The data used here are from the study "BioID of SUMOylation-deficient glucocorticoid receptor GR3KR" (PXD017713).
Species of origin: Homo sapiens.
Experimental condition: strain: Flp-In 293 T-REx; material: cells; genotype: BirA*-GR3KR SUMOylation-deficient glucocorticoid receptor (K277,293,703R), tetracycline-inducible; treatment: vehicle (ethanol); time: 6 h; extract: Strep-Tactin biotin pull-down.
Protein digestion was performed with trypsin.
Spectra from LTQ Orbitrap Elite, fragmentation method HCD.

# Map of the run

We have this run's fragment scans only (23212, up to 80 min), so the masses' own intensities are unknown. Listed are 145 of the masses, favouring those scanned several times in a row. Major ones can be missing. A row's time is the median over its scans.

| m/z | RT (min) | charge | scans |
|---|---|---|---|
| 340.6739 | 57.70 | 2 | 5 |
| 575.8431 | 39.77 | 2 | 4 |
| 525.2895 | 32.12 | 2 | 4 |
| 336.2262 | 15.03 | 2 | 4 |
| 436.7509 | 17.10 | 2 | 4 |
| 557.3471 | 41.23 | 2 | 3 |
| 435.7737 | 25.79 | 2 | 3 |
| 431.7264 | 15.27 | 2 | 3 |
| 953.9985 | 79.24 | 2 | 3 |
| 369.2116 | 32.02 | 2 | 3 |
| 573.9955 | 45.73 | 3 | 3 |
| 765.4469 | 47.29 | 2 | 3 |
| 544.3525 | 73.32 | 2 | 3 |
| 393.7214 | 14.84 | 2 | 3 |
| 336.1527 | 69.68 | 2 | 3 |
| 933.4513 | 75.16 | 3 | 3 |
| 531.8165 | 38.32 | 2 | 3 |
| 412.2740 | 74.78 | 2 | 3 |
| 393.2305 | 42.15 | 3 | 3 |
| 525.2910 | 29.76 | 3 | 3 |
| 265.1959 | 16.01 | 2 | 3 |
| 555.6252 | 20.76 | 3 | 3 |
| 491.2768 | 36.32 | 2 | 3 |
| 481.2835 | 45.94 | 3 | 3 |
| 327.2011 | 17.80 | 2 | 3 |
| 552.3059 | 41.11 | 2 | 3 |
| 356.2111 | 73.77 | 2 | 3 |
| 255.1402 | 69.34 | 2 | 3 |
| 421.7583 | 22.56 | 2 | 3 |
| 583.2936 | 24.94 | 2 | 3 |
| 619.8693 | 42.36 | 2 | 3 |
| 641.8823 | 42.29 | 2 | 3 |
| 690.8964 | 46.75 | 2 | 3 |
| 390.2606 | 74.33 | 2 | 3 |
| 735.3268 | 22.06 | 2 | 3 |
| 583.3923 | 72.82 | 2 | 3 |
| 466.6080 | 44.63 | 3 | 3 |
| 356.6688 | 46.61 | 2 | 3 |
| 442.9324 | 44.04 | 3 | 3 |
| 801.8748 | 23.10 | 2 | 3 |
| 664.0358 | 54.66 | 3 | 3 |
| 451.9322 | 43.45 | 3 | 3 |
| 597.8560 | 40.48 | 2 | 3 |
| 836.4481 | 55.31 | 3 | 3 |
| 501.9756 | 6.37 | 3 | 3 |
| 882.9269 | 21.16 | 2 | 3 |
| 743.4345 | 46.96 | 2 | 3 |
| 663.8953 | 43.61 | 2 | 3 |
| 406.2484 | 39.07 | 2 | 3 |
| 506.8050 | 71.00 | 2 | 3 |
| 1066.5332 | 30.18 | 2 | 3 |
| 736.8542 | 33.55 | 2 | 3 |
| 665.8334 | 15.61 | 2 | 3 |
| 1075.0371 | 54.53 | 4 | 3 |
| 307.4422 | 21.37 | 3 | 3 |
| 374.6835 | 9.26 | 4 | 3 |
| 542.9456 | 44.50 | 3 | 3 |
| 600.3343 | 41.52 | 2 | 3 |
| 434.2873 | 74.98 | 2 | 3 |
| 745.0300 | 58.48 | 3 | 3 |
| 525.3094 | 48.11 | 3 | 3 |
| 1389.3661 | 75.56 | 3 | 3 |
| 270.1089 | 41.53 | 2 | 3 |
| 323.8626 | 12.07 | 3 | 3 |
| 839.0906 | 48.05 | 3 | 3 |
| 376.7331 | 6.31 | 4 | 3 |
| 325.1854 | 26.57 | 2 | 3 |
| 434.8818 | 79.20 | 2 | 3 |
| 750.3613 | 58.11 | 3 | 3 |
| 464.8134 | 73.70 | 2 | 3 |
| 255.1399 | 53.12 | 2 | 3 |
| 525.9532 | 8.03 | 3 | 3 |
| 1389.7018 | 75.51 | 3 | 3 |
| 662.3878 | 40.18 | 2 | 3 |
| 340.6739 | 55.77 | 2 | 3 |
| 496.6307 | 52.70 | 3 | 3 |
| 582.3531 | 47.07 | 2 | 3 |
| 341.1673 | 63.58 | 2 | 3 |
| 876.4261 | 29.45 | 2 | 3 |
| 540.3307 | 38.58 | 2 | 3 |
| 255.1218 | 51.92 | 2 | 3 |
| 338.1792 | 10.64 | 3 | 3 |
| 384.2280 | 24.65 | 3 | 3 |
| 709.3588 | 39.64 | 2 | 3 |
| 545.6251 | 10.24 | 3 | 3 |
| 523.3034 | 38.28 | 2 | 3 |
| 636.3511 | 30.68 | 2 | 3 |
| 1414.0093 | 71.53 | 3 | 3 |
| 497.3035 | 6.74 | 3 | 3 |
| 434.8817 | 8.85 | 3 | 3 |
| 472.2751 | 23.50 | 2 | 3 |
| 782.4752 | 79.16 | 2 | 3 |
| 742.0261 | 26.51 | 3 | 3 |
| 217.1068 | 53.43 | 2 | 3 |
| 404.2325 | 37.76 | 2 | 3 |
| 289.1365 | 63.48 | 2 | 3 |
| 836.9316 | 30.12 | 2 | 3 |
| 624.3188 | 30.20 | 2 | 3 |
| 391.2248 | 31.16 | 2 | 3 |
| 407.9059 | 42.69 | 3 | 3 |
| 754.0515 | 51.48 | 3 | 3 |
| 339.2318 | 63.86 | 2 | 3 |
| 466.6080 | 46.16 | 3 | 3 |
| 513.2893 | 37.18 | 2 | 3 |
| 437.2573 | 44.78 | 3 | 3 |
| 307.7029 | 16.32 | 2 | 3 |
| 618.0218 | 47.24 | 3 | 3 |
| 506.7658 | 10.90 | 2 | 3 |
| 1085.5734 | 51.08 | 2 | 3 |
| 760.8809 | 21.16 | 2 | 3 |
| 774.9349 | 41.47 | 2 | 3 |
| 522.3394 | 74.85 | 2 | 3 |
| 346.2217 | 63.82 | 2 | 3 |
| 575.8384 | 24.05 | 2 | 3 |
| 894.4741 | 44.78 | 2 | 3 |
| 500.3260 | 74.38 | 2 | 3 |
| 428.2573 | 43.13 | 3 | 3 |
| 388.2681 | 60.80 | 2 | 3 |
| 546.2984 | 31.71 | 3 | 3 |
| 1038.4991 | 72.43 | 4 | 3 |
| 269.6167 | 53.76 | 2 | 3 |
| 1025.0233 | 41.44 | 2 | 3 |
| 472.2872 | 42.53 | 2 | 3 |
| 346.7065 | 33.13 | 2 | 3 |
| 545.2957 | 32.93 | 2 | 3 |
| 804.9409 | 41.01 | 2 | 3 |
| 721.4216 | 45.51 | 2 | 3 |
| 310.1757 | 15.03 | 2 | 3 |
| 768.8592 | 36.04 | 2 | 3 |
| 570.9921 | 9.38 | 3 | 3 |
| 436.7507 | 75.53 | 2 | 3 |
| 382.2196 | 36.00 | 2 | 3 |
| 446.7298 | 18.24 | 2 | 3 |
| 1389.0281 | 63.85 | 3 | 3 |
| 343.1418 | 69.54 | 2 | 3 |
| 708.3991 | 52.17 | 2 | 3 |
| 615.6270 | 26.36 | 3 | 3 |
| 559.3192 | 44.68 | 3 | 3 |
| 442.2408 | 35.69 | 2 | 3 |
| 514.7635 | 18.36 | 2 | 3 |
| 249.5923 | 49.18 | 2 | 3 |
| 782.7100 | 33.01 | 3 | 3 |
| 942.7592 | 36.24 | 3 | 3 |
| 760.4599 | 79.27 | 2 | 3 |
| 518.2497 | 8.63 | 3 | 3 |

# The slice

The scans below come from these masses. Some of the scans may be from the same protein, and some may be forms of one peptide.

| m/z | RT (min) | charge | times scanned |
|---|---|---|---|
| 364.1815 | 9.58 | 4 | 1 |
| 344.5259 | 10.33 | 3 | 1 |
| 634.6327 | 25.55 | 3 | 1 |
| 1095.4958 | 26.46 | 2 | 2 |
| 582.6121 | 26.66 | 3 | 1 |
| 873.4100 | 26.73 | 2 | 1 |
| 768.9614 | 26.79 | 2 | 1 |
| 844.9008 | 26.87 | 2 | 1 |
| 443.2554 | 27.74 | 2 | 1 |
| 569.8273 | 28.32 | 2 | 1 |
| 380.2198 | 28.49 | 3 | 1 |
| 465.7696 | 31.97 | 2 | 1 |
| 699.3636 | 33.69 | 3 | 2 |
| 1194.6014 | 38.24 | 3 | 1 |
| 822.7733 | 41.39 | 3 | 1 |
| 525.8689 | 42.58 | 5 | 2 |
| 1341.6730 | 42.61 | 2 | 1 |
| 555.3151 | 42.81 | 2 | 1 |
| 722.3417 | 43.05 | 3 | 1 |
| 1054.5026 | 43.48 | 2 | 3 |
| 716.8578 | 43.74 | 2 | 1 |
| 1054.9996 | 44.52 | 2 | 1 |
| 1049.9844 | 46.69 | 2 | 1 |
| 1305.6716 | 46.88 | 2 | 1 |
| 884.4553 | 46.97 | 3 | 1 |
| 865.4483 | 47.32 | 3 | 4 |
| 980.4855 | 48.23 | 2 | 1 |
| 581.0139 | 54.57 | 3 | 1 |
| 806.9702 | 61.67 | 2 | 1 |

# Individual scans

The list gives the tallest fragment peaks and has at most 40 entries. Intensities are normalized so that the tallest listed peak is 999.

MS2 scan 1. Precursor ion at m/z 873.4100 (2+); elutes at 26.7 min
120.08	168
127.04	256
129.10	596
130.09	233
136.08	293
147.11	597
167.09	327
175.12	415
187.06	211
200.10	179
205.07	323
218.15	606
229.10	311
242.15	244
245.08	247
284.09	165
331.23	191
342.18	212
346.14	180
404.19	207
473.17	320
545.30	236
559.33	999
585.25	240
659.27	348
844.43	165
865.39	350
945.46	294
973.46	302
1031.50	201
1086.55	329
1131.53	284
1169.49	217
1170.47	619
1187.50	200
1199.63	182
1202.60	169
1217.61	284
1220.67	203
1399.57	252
Peak identities:
147.11 → y1
218.15 → y2
331.23 → y3
559.33 → y5
1031.50 → y8
1217.61 → y10
1187.50 → b10
129.10 → y1-H2O
130.09 → y1-NH3
284.09 → b3-NH3
1169.49 → b10-H2O
1170.47 → b10-NH3
585.25 → b10-H2O^2
473.17 → internal H(+57.02)YD
136.08 → immonium Y
Assignment: QGDEVSVH(+57.02)YDPMIAK (prob. 0.35); or something unlisted (prob. 0.65)

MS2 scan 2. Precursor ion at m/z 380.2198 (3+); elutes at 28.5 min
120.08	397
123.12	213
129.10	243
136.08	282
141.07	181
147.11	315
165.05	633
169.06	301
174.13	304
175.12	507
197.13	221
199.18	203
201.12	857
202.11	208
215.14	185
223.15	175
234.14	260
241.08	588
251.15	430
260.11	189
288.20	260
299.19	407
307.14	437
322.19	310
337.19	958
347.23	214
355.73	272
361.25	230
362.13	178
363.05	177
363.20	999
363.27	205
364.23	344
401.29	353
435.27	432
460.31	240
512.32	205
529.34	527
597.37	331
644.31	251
Peak identities:
147.11 → y1
234.14 → y2
347.23 → y3
460.31 → y4
597.37 → y5
299.19 → y5^2
355.73 → y6^2
129.10 → y1-H2O
169.06 → b2-H2O
Assignment: EGEIIHLISK (prob. 0.99)

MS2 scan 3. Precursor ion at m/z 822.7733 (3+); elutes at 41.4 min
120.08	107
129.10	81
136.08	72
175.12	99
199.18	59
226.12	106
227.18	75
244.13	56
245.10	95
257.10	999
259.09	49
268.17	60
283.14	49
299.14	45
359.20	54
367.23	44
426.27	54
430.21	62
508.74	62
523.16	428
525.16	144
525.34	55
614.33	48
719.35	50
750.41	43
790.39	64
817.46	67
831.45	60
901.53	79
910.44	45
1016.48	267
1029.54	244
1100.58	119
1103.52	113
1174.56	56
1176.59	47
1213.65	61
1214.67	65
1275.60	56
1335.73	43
Peak identities:
175.12 → y1
359.20 → y3
719.35 → y6
790.39 → y7
1016.48 → y9
508.74 → y9^2
1103.52 → y10
1174.56 → y11
1275.60 → y12
227.18 → b2
426.27 → b4
525.34 → b5
199.18 → a2
268.17 → internal PGL
367.23 → internal VPGL
Assignment: LLAQVPGLVNSVTASPEASC(+57.02)LPSR (prob. 0.90)

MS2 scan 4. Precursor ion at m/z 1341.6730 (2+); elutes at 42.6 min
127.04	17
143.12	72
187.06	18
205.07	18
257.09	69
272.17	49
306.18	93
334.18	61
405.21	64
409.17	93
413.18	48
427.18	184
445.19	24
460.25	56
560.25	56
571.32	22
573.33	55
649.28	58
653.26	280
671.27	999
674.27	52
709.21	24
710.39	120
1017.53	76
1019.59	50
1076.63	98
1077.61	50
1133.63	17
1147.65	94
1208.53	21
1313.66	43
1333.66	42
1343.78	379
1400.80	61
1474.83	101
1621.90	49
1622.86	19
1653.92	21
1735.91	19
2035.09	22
Peak identities:
272.17 → y2
460.25 → y4
573.33 → y5
710.39 → y6
1019.59 → y9
1076.63 → y10
1147.65 → y11
1343.78 → y13
1474.83 → y14
1621.90 → y15
1735.91 → y16
1017.53 → y19^2
334.18 → b2
405.21 → b3
649.28 → b5
1208.53 → b10
143.12 → a1
306.18 → a2
413.18 → internal PSNN
560.25 → internal PSNNF
Assignment: (+57.02)-IYAEDPSNNFMPVAGPLVHLSTPR (prob. 0.70); or something unlisted (prob. 0.30)

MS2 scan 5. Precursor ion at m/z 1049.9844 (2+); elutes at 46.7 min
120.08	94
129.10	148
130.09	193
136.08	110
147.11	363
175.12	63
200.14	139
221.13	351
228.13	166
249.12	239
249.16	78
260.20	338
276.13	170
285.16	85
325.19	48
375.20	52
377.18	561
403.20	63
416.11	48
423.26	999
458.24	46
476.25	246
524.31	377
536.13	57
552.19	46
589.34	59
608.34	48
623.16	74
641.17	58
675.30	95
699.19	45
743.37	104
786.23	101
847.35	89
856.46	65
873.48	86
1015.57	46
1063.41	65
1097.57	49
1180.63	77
Peak identities:
147.11 → y1
260.20 → y2
423.26 → y3
524.31 → y4
675.30 → y5
847.35 → y7
249.12 → b2
377.18 → b3
476.25 → b4
589.34 → b5
873.48 → b8
129.10 → y1-H2O
130.09 → y1-NH3
458.24 → b4-H2O
743.37 → b7-NH3
856.46 → b8-NH3
221.13 → a2
200.14 → internal QV-CO
228.13 → internal QV
276.13 → internal FQ
285.16 → internal LGN
375.20 → internal FQV
416.11 → internal C(+47.98)TY
120.08 → immonium F
136.08 → immonium Y
Assignment: TFQVLGNLYSEGDC(+47.98)TYLK (prob. 0.90)

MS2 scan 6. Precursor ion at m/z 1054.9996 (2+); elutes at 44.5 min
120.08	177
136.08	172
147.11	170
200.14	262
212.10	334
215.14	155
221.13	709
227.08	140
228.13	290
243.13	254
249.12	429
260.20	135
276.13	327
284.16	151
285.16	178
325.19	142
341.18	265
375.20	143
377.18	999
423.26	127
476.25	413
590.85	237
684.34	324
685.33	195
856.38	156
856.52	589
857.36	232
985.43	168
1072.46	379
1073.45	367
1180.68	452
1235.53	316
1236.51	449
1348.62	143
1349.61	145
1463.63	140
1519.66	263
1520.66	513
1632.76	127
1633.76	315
Compared with scan 5, the neutral mass is about 10.03 Da heavier. Recurring here: that scan's b2, b3, b4, y1, y2 and y3.
Peak identities:
147.11 → y1
260.20 → y2
423.26 → y3
684.34 → y5
856.38 → y7
985.43 → y8
1072.46 → y9
1235.53 → y10
1348.62 → y11
1463.63 → y12
1520.66 → y13
1633.76 → y14
249.12 → b2
377.18 → b3
476.25 → b4
221.13 → a2
200.14 → internal QV-CO
228.13 → internal QV
276.13 → internal FQ
375.20 → internal FQV
120.08 → immonium F
136.08 → immonium Y
Assignment: TFQVLGN(+0.98)LYSEGDC(+57.02)TYLK (prob. 0.85); or something unlisted (prob. 0.15)

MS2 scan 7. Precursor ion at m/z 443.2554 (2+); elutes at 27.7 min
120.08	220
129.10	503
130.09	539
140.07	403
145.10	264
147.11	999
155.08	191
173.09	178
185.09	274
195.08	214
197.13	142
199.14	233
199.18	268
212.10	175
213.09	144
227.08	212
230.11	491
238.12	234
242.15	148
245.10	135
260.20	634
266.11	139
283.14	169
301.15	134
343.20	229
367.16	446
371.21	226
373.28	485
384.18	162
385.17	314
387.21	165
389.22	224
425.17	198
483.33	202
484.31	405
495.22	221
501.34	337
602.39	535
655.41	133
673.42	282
Peak identities:
147.11 → y1
260.20 → y2
373.28 → y3
501.34 → y4
602.39 → y5
673.42 → y6
213.09 → b2
385.17 → b4
129.10 → y1-H2O
130.09 → y1-NH3
483.33 → y4-H2O
484.31 → y4-NH3
655.41 → y6-H2O
195.08 → b2-H2O
266.11 → b3-H2O
367.16 → b4-H2O
495.22 → b5-H2O
185.09 → a2
145.10 → internal TA-CO
155.08 → internal TA-H2O
173.09 → internal TA
212.10 → internal TQ-H2O
230.11 → internal TQ
242.15 → internal QL
283.14 → internal ATQ-H2O
301.15 → internal ATQ
343.20 → internal TQL
Assignment: (-17.03)-QTATQLLK (prob. 0.99)

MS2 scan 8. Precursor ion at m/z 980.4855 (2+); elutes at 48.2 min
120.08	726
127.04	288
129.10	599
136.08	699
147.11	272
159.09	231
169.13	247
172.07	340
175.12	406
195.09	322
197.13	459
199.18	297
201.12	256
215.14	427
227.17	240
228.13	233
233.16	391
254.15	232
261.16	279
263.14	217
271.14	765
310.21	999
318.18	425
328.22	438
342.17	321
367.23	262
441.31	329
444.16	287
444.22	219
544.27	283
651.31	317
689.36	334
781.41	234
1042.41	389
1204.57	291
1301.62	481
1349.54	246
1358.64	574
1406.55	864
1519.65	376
Peak identities:
147.11 → y1
689.36 → y6
1204.57 → y11
1301.62 → y12
651.31 → y12^2
1358.64 → y13
172.07 → b2
271.14 → b3
342.17 → b4
129.10 → y1-H2O
228.13 → internal GVA
318.18 → internal VAF
120.08 → immonium F
159.09 → immonium W
Assignment: NGVAFLGPPSEAMWALGDK (prob. 0.90)

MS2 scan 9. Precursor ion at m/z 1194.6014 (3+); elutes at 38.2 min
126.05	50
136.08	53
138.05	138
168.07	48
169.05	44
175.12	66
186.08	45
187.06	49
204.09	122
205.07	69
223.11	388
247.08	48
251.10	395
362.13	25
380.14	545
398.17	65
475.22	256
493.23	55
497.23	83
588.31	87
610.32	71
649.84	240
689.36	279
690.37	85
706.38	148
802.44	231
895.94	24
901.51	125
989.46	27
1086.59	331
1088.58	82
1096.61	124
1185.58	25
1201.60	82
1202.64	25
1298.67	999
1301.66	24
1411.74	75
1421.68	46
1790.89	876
Peak identities:
175.12 → y1
1185.58 → y24^2
Assignment: EM(+15.99)TRKPWLPGDAGGESAQLLAVQAQAGTERGQGR (prob. 0.25); or something unlisted (prob. 0.75)

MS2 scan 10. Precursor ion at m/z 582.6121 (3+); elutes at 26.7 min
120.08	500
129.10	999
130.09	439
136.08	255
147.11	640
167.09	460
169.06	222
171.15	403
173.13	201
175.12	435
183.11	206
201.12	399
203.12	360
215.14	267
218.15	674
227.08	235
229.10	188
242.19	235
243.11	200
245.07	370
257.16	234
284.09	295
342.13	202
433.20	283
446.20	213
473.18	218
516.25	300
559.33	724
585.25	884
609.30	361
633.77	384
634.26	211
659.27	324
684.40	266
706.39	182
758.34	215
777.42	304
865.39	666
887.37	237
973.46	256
Peak identities:
147.11 → y1
218.15 → y2
559.33 → y5
516.25 → y8^2
609.30 → y10^2
129.10 → y1-H2O
130.09 → y1-NH3
201.12 → y2-NH3
169.06 → b2-NH3
284.09 → b3-NH3
446.20 → b8-H2O^2
585.25 → b10-H2O^2
633.77 → b11-H2O^2
634.26 → b11-NH3^2
229.10 → internal PM
245.07 → internal DE
473.18 → internal H(+57.02)YD
136.08 → immonium Y
Assignment: QGDEVSVH(+57.02)YDPMIAK (prob. 0.35); or something unlisted (prob. 0.65)

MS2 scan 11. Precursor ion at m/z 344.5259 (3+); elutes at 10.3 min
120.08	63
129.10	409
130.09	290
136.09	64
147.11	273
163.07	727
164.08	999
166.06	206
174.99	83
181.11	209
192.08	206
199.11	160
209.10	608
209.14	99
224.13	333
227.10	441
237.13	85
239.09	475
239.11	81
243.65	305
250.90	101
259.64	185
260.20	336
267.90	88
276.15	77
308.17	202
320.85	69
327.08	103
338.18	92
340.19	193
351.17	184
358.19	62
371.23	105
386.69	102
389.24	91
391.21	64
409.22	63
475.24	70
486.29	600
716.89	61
Peak identities:
147.11 → y1
260.20 → y2
389.24 → y3
486.29 → y4
243.65 → y4^2
320.85 → y8^3
209.10 → b2
308.17 → b3
409.22 → b4
386.69 → b7^2
129.10 → y1-H2O
130.09 → y1-NH3
371.23 → y3-H2O
391.21 → b4-H2O
181.11 → a2
338.18 → internal HVT
340.19 → internal PEL
475.24 → internal HVTH
Assignment: AHVTHPELK (prob. 0.99)

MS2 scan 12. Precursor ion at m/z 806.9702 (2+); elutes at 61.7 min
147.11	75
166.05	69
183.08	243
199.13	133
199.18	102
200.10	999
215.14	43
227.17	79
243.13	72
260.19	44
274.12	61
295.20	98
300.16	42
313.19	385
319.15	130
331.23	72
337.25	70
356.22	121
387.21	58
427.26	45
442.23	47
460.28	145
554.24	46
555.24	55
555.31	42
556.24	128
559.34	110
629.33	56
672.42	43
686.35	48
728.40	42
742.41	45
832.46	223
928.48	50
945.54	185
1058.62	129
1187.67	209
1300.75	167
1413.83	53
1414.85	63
Peak identities:
147.11 → y1
260.19 → y2
331.23 → y3
460.28 → y4
559.34 → y5
672.42 → y6
832.46 → y7
945.54 → y8
1058.62 → y9
1187.67 → y10
1300.75 → y11
1413.83 → y12
200.10 → b2
313.19 → b3
555.31 → b5
183.08 → b2-NH3
199.18 → internal II-CO
215.14 → internal IE-CO
227.17 → internal II
243.13 → internal IE
274.12 → internal LC(+57.02)
300.16 → internal VEA
356.22 → internal IIE
387.21 → internal LLC(+57.02)
Assignment: AQIIELLC(+57.02)IVEALK (prob. 0.99)

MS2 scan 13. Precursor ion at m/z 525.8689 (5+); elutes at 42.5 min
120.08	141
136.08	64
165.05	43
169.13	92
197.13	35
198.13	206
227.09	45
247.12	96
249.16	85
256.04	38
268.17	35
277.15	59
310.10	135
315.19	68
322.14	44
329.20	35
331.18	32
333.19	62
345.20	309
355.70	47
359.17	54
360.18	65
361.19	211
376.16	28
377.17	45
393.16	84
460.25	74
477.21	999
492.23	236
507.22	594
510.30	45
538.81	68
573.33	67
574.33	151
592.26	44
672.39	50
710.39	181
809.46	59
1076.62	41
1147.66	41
Peak identities:
460.25 → y4
573.33 → y5
710.39 → y6
355.70 → y6^2
809.46 → y7
510.30 → y9^2
1076.62 → y10
538.81 → y10^2
1147.66 → y11
574.33 → y11^2
672.39 → y13^2
277.15 → b2
592.26 → b5
249.16 → a2
268.17 → internal PVA
376.16 → internal NNF
393.16 → internal NFM
120.08 → immonium F
136.08 → immonium Y
Assignment: IYAEDPSNNFMPVAGPLVHLSTPR (prob. 0.90)

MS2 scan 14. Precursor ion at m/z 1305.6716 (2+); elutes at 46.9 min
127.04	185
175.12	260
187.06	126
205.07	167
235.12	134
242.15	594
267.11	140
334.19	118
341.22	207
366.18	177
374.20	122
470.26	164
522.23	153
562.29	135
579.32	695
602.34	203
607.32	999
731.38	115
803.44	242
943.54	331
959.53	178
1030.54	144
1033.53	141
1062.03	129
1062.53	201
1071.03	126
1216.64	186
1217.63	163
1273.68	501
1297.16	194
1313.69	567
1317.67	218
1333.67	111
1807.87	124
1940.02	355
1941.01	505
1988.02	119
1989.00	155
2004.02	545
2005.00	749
Peak identities:
175.12 → y1
602.34 → y4
731.38 → y5
943.54 → y7
1216.64 → y10
1317.67 → y11
1807.87 → y15
2004.02 → y17
1071.03 → y18^2
242.15 → b2
341.22 → b3
470.26 → b4
607.32 → b5
803.44 → b7
1033.53 → b9
1940.02 → y17-CH4SO
1062.03 → y18-H2O^2
1062.53 → y18-NH3^2
579.32 → a5
1297.16 → prec-NH3^2
235.12 → internal HP
267.11 → internal EH
334.19 → internal HPV
366.18 → internal VEH
1941.01 → y17-CH4SO iso1
Assignment: LQVEHPVTEM(+15.99)ITGTDLVEWQLR (prob. 0.90)

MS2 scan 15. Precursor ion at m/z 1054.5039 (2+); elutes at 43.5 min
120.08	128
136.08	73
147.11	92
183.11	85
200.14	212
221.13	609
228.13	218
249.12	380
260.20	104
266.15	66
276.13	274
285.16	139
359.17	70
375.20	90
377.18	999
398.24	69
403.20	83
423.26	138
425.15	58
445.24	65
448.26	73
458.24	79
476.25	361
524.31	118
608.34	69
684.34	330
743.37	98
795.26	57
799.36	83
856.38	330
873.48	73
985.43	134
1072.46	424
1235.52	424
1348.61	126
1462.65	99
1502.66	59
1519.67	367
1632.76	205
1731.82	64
Against scan 6, the neutral mass is about 0.99 Da lighter. Recurring here: scan 6's y2, y3, y5, y7, y8, y9, y10 and y11. Moved by the same mass: that scan's y12 to 1462.65, y13 to 1519.67, y14 to 1632.76.
Peak identities:
147.11 → y1
260.20 → y2
423.26 → y3
524.31 → y4
684.34 → y5
799.36 → y6
856.38 → y7
985.43 → y8
1072.46 → y9
1235.52 → y10
1348.61 → y11
1462.65 → y12
1519.67 → y13
1632.76 → y14
1731.82 → y15
249.12 → b2
377.18 → b3
476.25 → b4
873.48 → b8
359.17 → b3-H2O
458.24 → b4-H2O
743.37 → b7-NH3
221.13 → a2
200.14 → internal QV-CO
228.13 → internal QV
276.13 → internal FQ
285.16 → internal LGN
375.20 → internal FQV
398.24 → internal QVLG
425.15 → internal C(+57.02)TY
120.08 → immonium F
136.08 → immonium Y
Assignment: TFQVLGNLYSEGDC(+57.02)TYLK (prob. 0.99)

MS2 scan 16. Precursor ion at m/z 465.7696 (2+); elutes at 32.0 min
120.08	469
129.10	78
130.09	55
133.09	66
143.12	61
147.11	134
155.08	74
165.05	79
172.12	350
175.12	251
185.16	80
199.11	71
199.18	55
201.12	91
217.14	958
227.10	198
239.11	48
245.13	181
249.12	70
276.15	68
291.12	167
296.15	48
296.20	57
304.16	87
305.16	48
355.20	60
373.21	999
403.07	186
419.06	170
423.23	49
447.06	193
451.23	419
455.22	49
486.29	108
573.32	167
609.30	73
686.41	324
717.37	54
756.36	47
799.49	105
Peak identities:
147.11 → y1
276.15 → y2
373.21 → y3
486.29 → y4
573.32 → y5
686.41 → y6
799.49 → y7
245.13 → b2
129.10 → y1-H2O
130.09 → y1-NH3
355.20 → y3-H2O
217.14 → a2
199.11 → internal PE-CO
201.12 → internal LS
227.10 → internal PE
Assignment: MLLSLPEK (prob. 0.99)

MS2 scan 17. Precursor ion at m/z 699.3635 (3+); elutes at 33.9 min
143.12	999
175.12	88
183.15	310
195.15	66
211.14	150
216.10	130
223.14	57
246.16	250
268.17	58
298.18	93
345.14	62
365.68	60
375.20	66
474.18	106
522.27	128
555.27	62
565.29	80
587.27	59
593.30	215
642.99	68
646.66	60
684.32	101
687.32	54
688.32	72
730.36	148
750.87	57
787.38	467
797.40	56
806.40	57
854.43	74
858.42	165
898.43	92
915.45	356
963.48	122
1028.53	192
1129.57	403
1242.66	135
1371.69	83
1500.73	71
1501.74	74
Peak identities:
175.12 → y1
246.16 → y2
375.20 → y3
522.27 → y4
593.30 → y5
730.36 → y6
365.68 → y6^2
787.38 → y7
915.45 → y8
1028.53 → y9
1129.57 → y10
565.29 → y10^2
1242.66 → y11
1371.69 → y12
1500.73 → y13
750.87 → y13^2
858.42 → y15^2
963.48 → y17^2
268.17 → b2
854.43 → b7
143.12 → a1
183.15 → internal PL-CO
211.14 → internal PL
216.10 → internal SQ
298.18 → internal PLS
345.14 → internal SQE
474.18 → internal SQEE
555.27 → internal PLSQE
684.32 → internal PLSQEE
1501.74 → y13 iso1
Assignment: (+57.02)-IPLSQEEITLQGHAFEAR (prob. 0.90)

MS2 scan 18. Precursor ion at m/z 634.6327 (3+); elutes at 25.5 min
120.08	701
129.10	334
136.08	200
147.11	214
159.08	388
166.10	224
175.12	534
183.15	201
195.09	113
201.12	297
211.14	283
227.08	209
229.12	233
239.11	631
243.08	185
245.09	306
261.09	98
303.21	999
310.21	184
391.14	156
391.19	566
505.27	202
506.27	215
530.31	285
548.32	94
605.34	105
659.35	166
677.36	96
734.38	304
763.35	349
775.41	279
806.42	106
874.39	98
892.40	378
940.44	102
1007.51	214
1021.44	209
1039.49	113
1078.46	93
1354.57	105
Peak identities:
175.12 → y1
303.21 → y2
505.27 → y4
763.35 → y6
892.40 → y7
1078.46 → y8
1354.57 → y10
239.11 → b2
548.32 → b5
677.36 → b6
874.39 → y7-H2O
530.31 → b5-H2O
659.35 → b6-H2O
806.42 → b7-H2O
183.15 → internal PL-CO
201.12 → internal VE-CO
211.14 → internal PL
229.12 → internal VE
310.21 → internal PLV
120.08 → immonium F
Assignment: HTPLVEFE(+57.02)EEESDKR (prob. 0.50); or HTPLVE(+57.02)FEEEESDKR (prob. 0.10); or (+57.02)-HTPLVEFEEEESDKR (prob. 0.10); or something unlisted (prob. 0.30)
Too few site-determining ions to place the modification firmly.

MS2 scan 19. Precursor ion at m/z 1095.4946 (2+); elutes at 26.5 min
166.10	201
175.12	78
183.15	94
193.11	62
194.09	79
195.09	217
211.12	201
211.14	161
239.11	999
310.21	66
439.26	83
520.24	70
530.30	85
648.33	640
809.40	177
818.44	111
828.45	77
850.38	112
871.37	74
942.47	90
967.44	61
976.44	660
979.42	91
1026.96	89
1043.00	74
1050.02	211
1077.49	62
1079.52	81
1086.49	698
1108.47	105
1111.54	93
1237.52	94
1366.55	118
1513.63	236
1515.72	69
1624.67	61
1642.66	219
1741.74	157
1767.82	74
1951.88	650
Peak identities:
520.24 → y4
648.33 → y5
850.38 → y7
979.42 → y8
1108.47 → y9
1237.52 → y10
1366.55 → y11
1513.63 → y12
1642.66 → y13
1741.74 → y14
871.37 → y14^2
1951.88 → y16
976.44 → y16^2
1026.96 → y17^2
239.11 → b2
1624.67 → y13-H2O
967.44 → y16-H2O^2
530.30 → b5-H2O
211.12 → a2
1086.49 → prec-H2O^2
183.15 → internal PL-CO
211.14 → internal PL
310.21 → internal PLV
439.26 → internal PLVE
Assignment: HTPLVEFEEEESDKRESE (prob. 0.99)

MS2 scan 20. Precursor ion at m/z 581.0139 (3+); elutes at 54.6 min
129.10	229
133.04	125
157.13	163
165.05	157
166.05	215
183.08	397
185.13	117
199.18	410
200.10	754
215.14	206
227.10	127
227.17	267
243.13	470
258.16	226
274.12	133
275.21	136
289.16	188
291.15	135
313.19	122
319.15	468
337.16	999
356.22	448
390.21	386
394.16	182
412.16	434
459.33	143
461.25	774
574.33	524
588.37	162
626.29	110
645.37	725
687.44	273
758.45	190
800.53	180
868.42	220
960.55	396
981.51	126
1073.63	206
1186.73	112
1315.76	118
Relative to scan 12, this peptide measures about 128.09 Da heavier. Shared peaks include scan 12's b2 and b3. Shifted by that mass: that scan's y1 to 275.21 (y2 here), y3 to 459.33 (y4 here), y4 to 588.37 (y5 here), y5 to 687.44 (y6 here), y6 to 800.53 (y7 here).
Peak identities:
275.21 → y2
459.33 → y4
588.37 → y5
687.44 → y6
800.53 → y7
960.55 → y8
1073.63 → y9
1186.73 → y10
1315.76 → y11
200.10 → b2
313.19 → b3
129.10 → y1-H2O
183.08 → b2-NH3
356.22 → internal IIE
133.04 → immonium C(cam)
Assignment: AQIIELLC(+57.02)IVEALKK (prob. 0.99)

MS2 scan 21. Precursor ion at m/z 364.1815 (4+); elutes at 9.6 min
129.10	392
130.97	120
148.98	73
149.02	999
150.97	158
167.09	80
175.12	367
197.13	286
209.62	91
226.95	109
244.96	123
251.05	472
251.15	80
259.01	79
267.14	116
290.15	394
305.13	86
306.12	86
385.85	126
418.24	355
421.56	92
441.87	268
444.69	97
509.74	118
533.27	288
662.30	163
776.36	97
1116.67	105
Peak identities:
175.12 → y1
290.15 → y2
418.24 → y3
209.62 → y3^2
533.27 → y4
267.14 → y4^2
662.30 → y5
776.36 → y6
509.74 → y8^2
385.85 → y9^3
444.69 → y7-NH3^2
Assignment: LQGHLENEDKDR (prob. 0.99)

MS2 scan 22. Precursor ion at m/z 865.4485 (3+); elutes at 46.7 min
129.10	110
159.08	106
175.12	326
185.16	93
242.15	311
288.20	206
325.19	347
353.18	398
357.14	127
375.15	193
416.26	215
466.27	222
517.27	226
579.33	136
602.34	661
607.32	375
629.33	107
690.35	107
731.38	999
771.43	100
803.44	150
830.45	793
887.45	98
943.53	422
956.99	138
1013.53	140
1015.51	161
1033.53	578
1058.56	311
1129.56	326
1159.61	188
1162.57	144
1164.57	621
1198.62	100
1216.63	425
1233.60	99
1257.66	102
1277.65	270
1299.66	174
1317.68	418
Against scan 14, the neutral mass is about 16.00 Da lighter. Recurring here: scan 14's b7, b9, y1, y4, y5, y7, y10 and y11.
Peak identities:
175.12 → y1
288.20 → y2
416.26 → y3
602.34 → y4
731.38 → y5
830.45 → y6
943.53 → y7
1058.56 → y8
1159.61 → y9
1216.63 → y10
1317.68 → y11
242.15 → b2
607.32 → b5
803.44 → b7
1033.53 → b9
517.27 → b9^2
1164.57 → b10
1277.65 → b11
1198.62 → y10-H2O
1299.66 → y11-H2O
1015.51 → b9-H2O
579.33 → a5
159.08 → internal TG
375.15 → internal TGTD
Assignment: LQVEHPVTEMITGTDLVEWQLR (prob. 0.99)

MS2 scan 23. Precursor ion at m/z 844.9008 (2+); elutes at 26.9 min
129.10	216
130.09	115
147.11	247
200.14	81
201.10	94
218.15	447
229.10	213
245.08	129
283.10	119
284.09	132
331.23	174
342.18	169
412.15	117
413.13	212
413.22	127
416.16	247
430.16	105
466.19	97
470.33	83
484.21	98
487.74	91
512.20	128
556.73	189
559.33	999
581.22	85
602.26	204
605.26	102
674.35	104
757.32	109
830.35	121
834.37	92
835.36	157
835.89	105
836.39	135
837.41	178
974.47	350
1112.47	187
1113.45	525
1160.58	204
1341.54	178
Peak identities:
147.11 → y1
218.15 → y2
331.23 → y3
559.33 → y5
674.35 → y6
837.41 → y7
974.47 → y8
487.74 → y8^2
1160.58 → y10
430.16 → b4
129.10 → y1-H2O
130.09 → y1-NH3
200.14 → y2-H2O
283.10 → b3-H2O
284.09 → b3-NH3
412.15 → b4-H2O
413.13 → b4-NH3
512.20 → b5-NH3
834.37 → b8-H2O
835.36 → b8-NH3
1112.47 → b10-H2O
1113.45 → b10-NH3
556.73 → b10-H2O^2
605.26 → b11-H2O^2
1341.54 → b12-NH3
835.89 → prec-H2O^2
836.39 → prec-NH3^2
201.10 → internal PM-CO
229.10 → internal PM
245.08 → internal DE
342.18 → internal PMI
413.22 → internal PMIA
416.16 → internal HYD
Assignment: QGDEVSVHYDPMIAK (prob. 0.99)

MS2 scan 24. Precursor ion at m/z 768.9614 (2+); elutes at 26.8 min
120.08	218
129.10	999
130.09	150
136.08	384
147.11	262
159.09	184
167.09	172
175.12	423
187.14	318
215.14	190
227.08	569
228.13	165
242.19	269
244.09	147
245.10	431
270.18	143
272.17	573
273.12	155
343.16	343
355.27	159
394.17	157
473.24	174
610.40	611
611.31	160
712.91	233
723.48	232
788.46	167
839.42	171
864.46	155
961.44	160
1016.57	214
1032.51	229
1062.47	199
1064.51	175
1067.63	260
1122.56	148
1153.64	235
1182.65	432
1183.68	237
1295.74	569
Peak identities:
147.11 → y1
610.40 → y5
723.48 → y6
1067.63 → y9
1182.65 → y10
1295.74 → y11
242.19 → b2
355.27 → b3
129.10 → y1-H2O
130.09 → y1-NH3
Assignment: LKLDSEQLPLRPK (prob. 0.99)

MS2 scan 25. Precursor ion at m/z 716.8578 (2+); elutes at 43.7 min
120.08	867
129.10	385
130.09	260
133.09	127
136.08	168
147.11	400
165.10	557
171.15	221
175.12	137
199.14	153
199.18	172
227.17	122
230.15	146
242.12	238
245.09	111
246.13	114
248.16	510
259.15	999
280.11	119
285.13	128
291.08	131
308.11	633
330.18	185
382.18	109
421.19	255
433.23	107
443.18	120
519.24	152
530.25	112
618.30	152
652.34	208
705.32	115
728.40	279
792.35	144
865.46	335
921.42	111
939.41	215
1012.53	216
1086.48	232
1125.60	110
Peak identities:
147.11 → y1
248.16 → y2
728.40 → y6
865.46 → y7
433.23 → y7^2
1012.53 → y8
1125.60 → y9
308.11 → b2
421.19 → b3
705.32 → b5
792.35 → b6
939.41 → b7
1086.48 → b8
129.10 → y1-H2O
130.09 → y1-NH3
230.15 → y2-H2O
921.42 → b7-H2O
280.11 → a2
285.13 → internal FH
382.18 → internal SFF
519.24 → internal FHSF
120.08 → immonium F
Assignment: FC(+57.02)LFHSFFVTK (prob. 0.99)

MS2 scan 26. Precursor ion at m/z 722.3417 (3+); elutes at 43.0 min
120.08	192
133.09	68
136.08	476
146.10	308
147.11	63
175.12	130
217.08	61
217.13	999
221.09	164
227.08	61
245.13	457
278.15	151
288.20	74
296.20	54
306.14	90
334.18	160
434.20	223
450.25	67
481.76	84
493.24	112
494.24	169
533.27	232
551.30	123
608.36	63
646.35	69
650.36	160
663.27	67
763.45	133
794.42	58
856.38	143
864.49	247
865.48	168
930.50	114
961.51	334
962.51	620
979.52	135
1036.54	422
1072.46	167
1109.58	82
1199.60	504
Peak identities:
147.11 → y1
856.38 → y7
1072.46 → y9
306.14 → b2
434.20 → b3
533.27 → b4
646.35 → b5
930.50 → b8
278.15 → a2
120.08 → immonium F
136.08 → immonium Y
Assignment: (+57.02)-TFQVLGNLYSEGDC(+57.02)TYLK (prob. 0.35); or something unlisted (prob. 0.65)

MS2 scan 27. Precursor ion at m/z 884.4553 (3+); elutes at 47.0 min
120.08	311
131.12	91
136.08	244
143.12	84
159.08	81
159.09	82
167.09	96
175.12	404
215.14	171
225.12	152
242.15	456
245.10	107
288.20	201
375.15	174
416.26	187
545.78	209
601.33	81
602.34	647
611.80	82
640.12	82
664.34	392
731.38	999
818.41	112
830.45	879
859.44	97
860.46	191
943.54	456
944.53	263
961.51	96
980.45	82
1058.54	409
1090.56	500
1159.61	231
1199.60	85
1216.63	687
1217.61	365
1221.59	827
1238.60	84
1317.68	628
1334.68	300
Against scan 22, the neutral mass is about 57.02 Da heavier. The peaks in common include that scan's y4, y5, y6, y7, y8, y9, y10 and y11. Shifted by that mass, divided by the ion's charge: that scan's b5 to 664.34, b7 to 860.46, b9 to 1090.56, b9^2 to 545.78, b10 to 1221.59.
Peak identities:
175.12 → y1
288.20 → y2
416.26 → y3
602.34 → y4
731.38 → y5
830.45 → y6
943.54 → y7
1058.54 → y8
1159.61 → y9
1216.63 → y10
1317.68 → y11
242.15 → b2
664.34 → b5
860.46 → b7
961.51 → b8
1090.56 → b9
545.78 → b9^2
1221.59 → b10
1334.68 → b11
1199.60 → y10-NH3
225.12 → b2-NH3
159.08 → internal TG
215.14 → internal IT
375.15 → internal TGTD
159.09 → immonium W
Assignment: LQVEH(+57.02)PVTEMITGTDLVEWQLR (prob. 0.70); or LQVE(+57.02)HPVTEMITGTDLVEWQLR (prob. 0.05); or something unlisted (prob. 0.25)
Too few site-determining ions to place the modification firmly.

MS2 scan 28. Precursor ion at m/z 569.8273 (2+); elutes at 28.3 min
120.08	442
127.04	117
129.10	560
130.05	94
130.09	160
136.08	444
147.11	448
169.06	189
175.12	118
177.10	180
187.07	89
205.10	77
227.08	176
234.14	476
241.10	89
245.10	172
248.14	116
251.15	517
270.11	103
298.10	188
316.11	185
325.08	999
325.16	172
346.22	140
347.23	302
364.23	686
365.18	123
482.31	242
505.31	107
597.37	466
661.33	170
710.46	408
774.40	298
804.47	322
Same neutral mass as scan 2, in a different charge state and at about the same time. The peaks in common include scan 2's y1, y2, y3 and y5.
Peak identities:
147.11 → y1
234.14 → y2
347.23 → y3
597.37 → y5
710.46 → y6
505.31 → y9^2
187.07 → b2
316.11 → b3
129.10 → y1-H2O
130.09 → y1-NH3
169.06 → b2-H2O
298.10 → b3-H2O
661.33 → b6-H2O
774.40 → b7-H2O
364.23 → internal IIH
Assignment: EGEIIHLISK (prob. 0.99)

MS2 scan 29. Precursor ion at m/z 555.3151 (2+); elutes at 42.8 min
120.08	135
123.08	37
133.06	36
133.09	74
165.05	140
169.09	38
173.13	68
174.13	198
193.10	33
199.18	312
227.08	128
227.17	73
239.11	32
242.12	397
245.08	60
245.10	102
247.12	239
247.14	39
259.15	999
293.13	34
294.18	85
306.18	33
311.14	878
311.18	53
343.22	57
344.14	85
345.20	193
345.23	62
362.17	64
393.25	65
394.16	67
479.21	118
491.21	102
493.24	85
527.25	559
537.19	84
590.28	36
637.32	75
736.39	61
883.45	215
Peak identities:
294.18 → y2
393.25 → y3
637.32 → y5
736.39 → y6
883.45 → y7
227.17 → b2
199.18 → a2
120.08 → immonium F
Assignment: IIFVDEVFK (prob. 0.99)

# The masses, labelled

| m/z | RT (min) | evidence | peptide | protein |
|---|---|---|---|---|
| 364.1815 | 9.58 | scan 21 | LQGHLENEDKDR | HLCS |
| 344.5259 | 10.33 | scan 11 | AHVTHPELK | NSA2 |
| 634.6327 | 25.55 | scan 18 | HTPLVEFE(+57.02)EEESDKR (only a guess) | MCCC1, if the peptide is right |
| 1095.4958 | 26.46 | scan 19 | HTPLVEFEEEESDKRESE | MCCC1 |
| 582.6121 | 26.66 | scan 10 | QGDEVSVH(+57.02)YDPMIAK (only a guess) | MCCC1, if the peptide is right |
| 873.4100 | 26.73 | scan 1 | QGDEVSVH(+57.02)YDPMIAK (only a guess) | MCCC1, if the peptide is right |
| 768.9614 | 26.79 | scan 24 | LKLDSEQLPLRPK | CD2AP |
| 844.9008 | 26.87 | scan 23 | QGDEVSVHYDPMIAK | MCCC1 |
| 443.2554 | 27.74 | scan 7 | (-17.03)-QTATQLLK | RPL7A |
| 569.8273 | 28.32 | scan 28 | EGEIIHLISK | CD2AP |
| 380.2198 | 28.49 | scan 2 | EGEIIHLISK | CD2AP |
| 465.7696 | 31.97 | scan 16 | MLLSLPEK | CCAR2 |
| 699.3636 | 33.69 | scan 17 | (+57.02)-IPLSQEEITLQGHAFEAR | MCCC1 |
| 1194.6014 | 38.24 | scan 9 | EM(+15.99)TRKPWLPGDAGGESAQLLAVQAQAGTERGQGR (only a guess) | - |
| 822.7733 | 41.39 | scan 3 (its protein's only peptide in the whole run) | LLAQVPGLVNSVTASPEASC(+57.02)LPSR | CSTPP1 (rests on one peptide) |
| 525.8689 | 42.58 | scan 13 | IYAEDPSNNFMPVAGPLVHLSTPR | MCCC1 |
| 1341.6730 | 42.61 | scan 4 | (+57.02)-IYAEDPSNNFMPVAGPLVHLSTPR (uncertain) | MCCC1, if the peptide is right |
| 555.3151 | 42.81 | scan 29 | IIFVDEVFK | UHRF1 |
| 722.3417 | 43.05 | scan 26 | (+57.02)-TFQVLGNLYSEGDC(+57.02)TYLK (only a guess) | MCCC1, if the peptide is right |
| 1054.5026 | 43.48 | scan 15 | TFQVLGNLYSEGDC(+57.02)TYLK | MCCC1 |
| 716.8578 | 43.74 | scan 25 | FC(+57.02)LFHSFFVTK | MYBBP1A |
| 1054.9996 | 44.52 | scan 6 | TFQVLGN(+0.98)LYSEGDC(+57.02)TYLK | MCCC1 |
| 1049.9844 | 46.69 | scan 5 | TFQVLGNLYSEGDC(+47.98)TYLK | MCCC1 |
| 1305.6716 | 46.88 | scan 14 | LQVEHPVTEM(+15.99)ITGTDLVEWQLR | MCCC1 |
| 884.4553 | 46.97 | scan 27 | LQVEH(+57.02)PVTEMITGTDLVEWQLR (uncertain) | MCCC1, if the peptide is right |
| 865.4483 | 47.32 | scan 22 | LQVEHPVTEMITGTDLVEWQLR | MCCC1 |
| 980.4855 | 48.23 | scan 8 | NGVAFLGPPSEAMWALGDK | ACACB |
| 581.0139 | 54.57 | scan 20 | AQIIELLC(+57.02)IVEALKK | CD2AP |
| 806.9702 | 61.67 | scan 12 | AQIIELLC(+57.02)IVEALK | CD2AP |

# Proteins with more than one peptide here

- Scans 2, 12, 20, 24 and 28: 4 peptides of CD2-associated protein (CD2AP, Q9Y5K6). These scans cover residues 292-301, 445-457 and 588-602 of its 639 residues.
- Scans 5, 6, 13, 14, 15, 17, 19, 22 and 23: 6 peptides of Methylcrotonoyl-CoA carboxylase subunit alpha, mitochondrial (MCCC1, Q96RQ3). These scans cover residues 340-361, 368-409, 422-436, 582-599 and 708-725 of its 725 residues. Scans 1, 4, 10, 18, 26 and 27 may belong here too.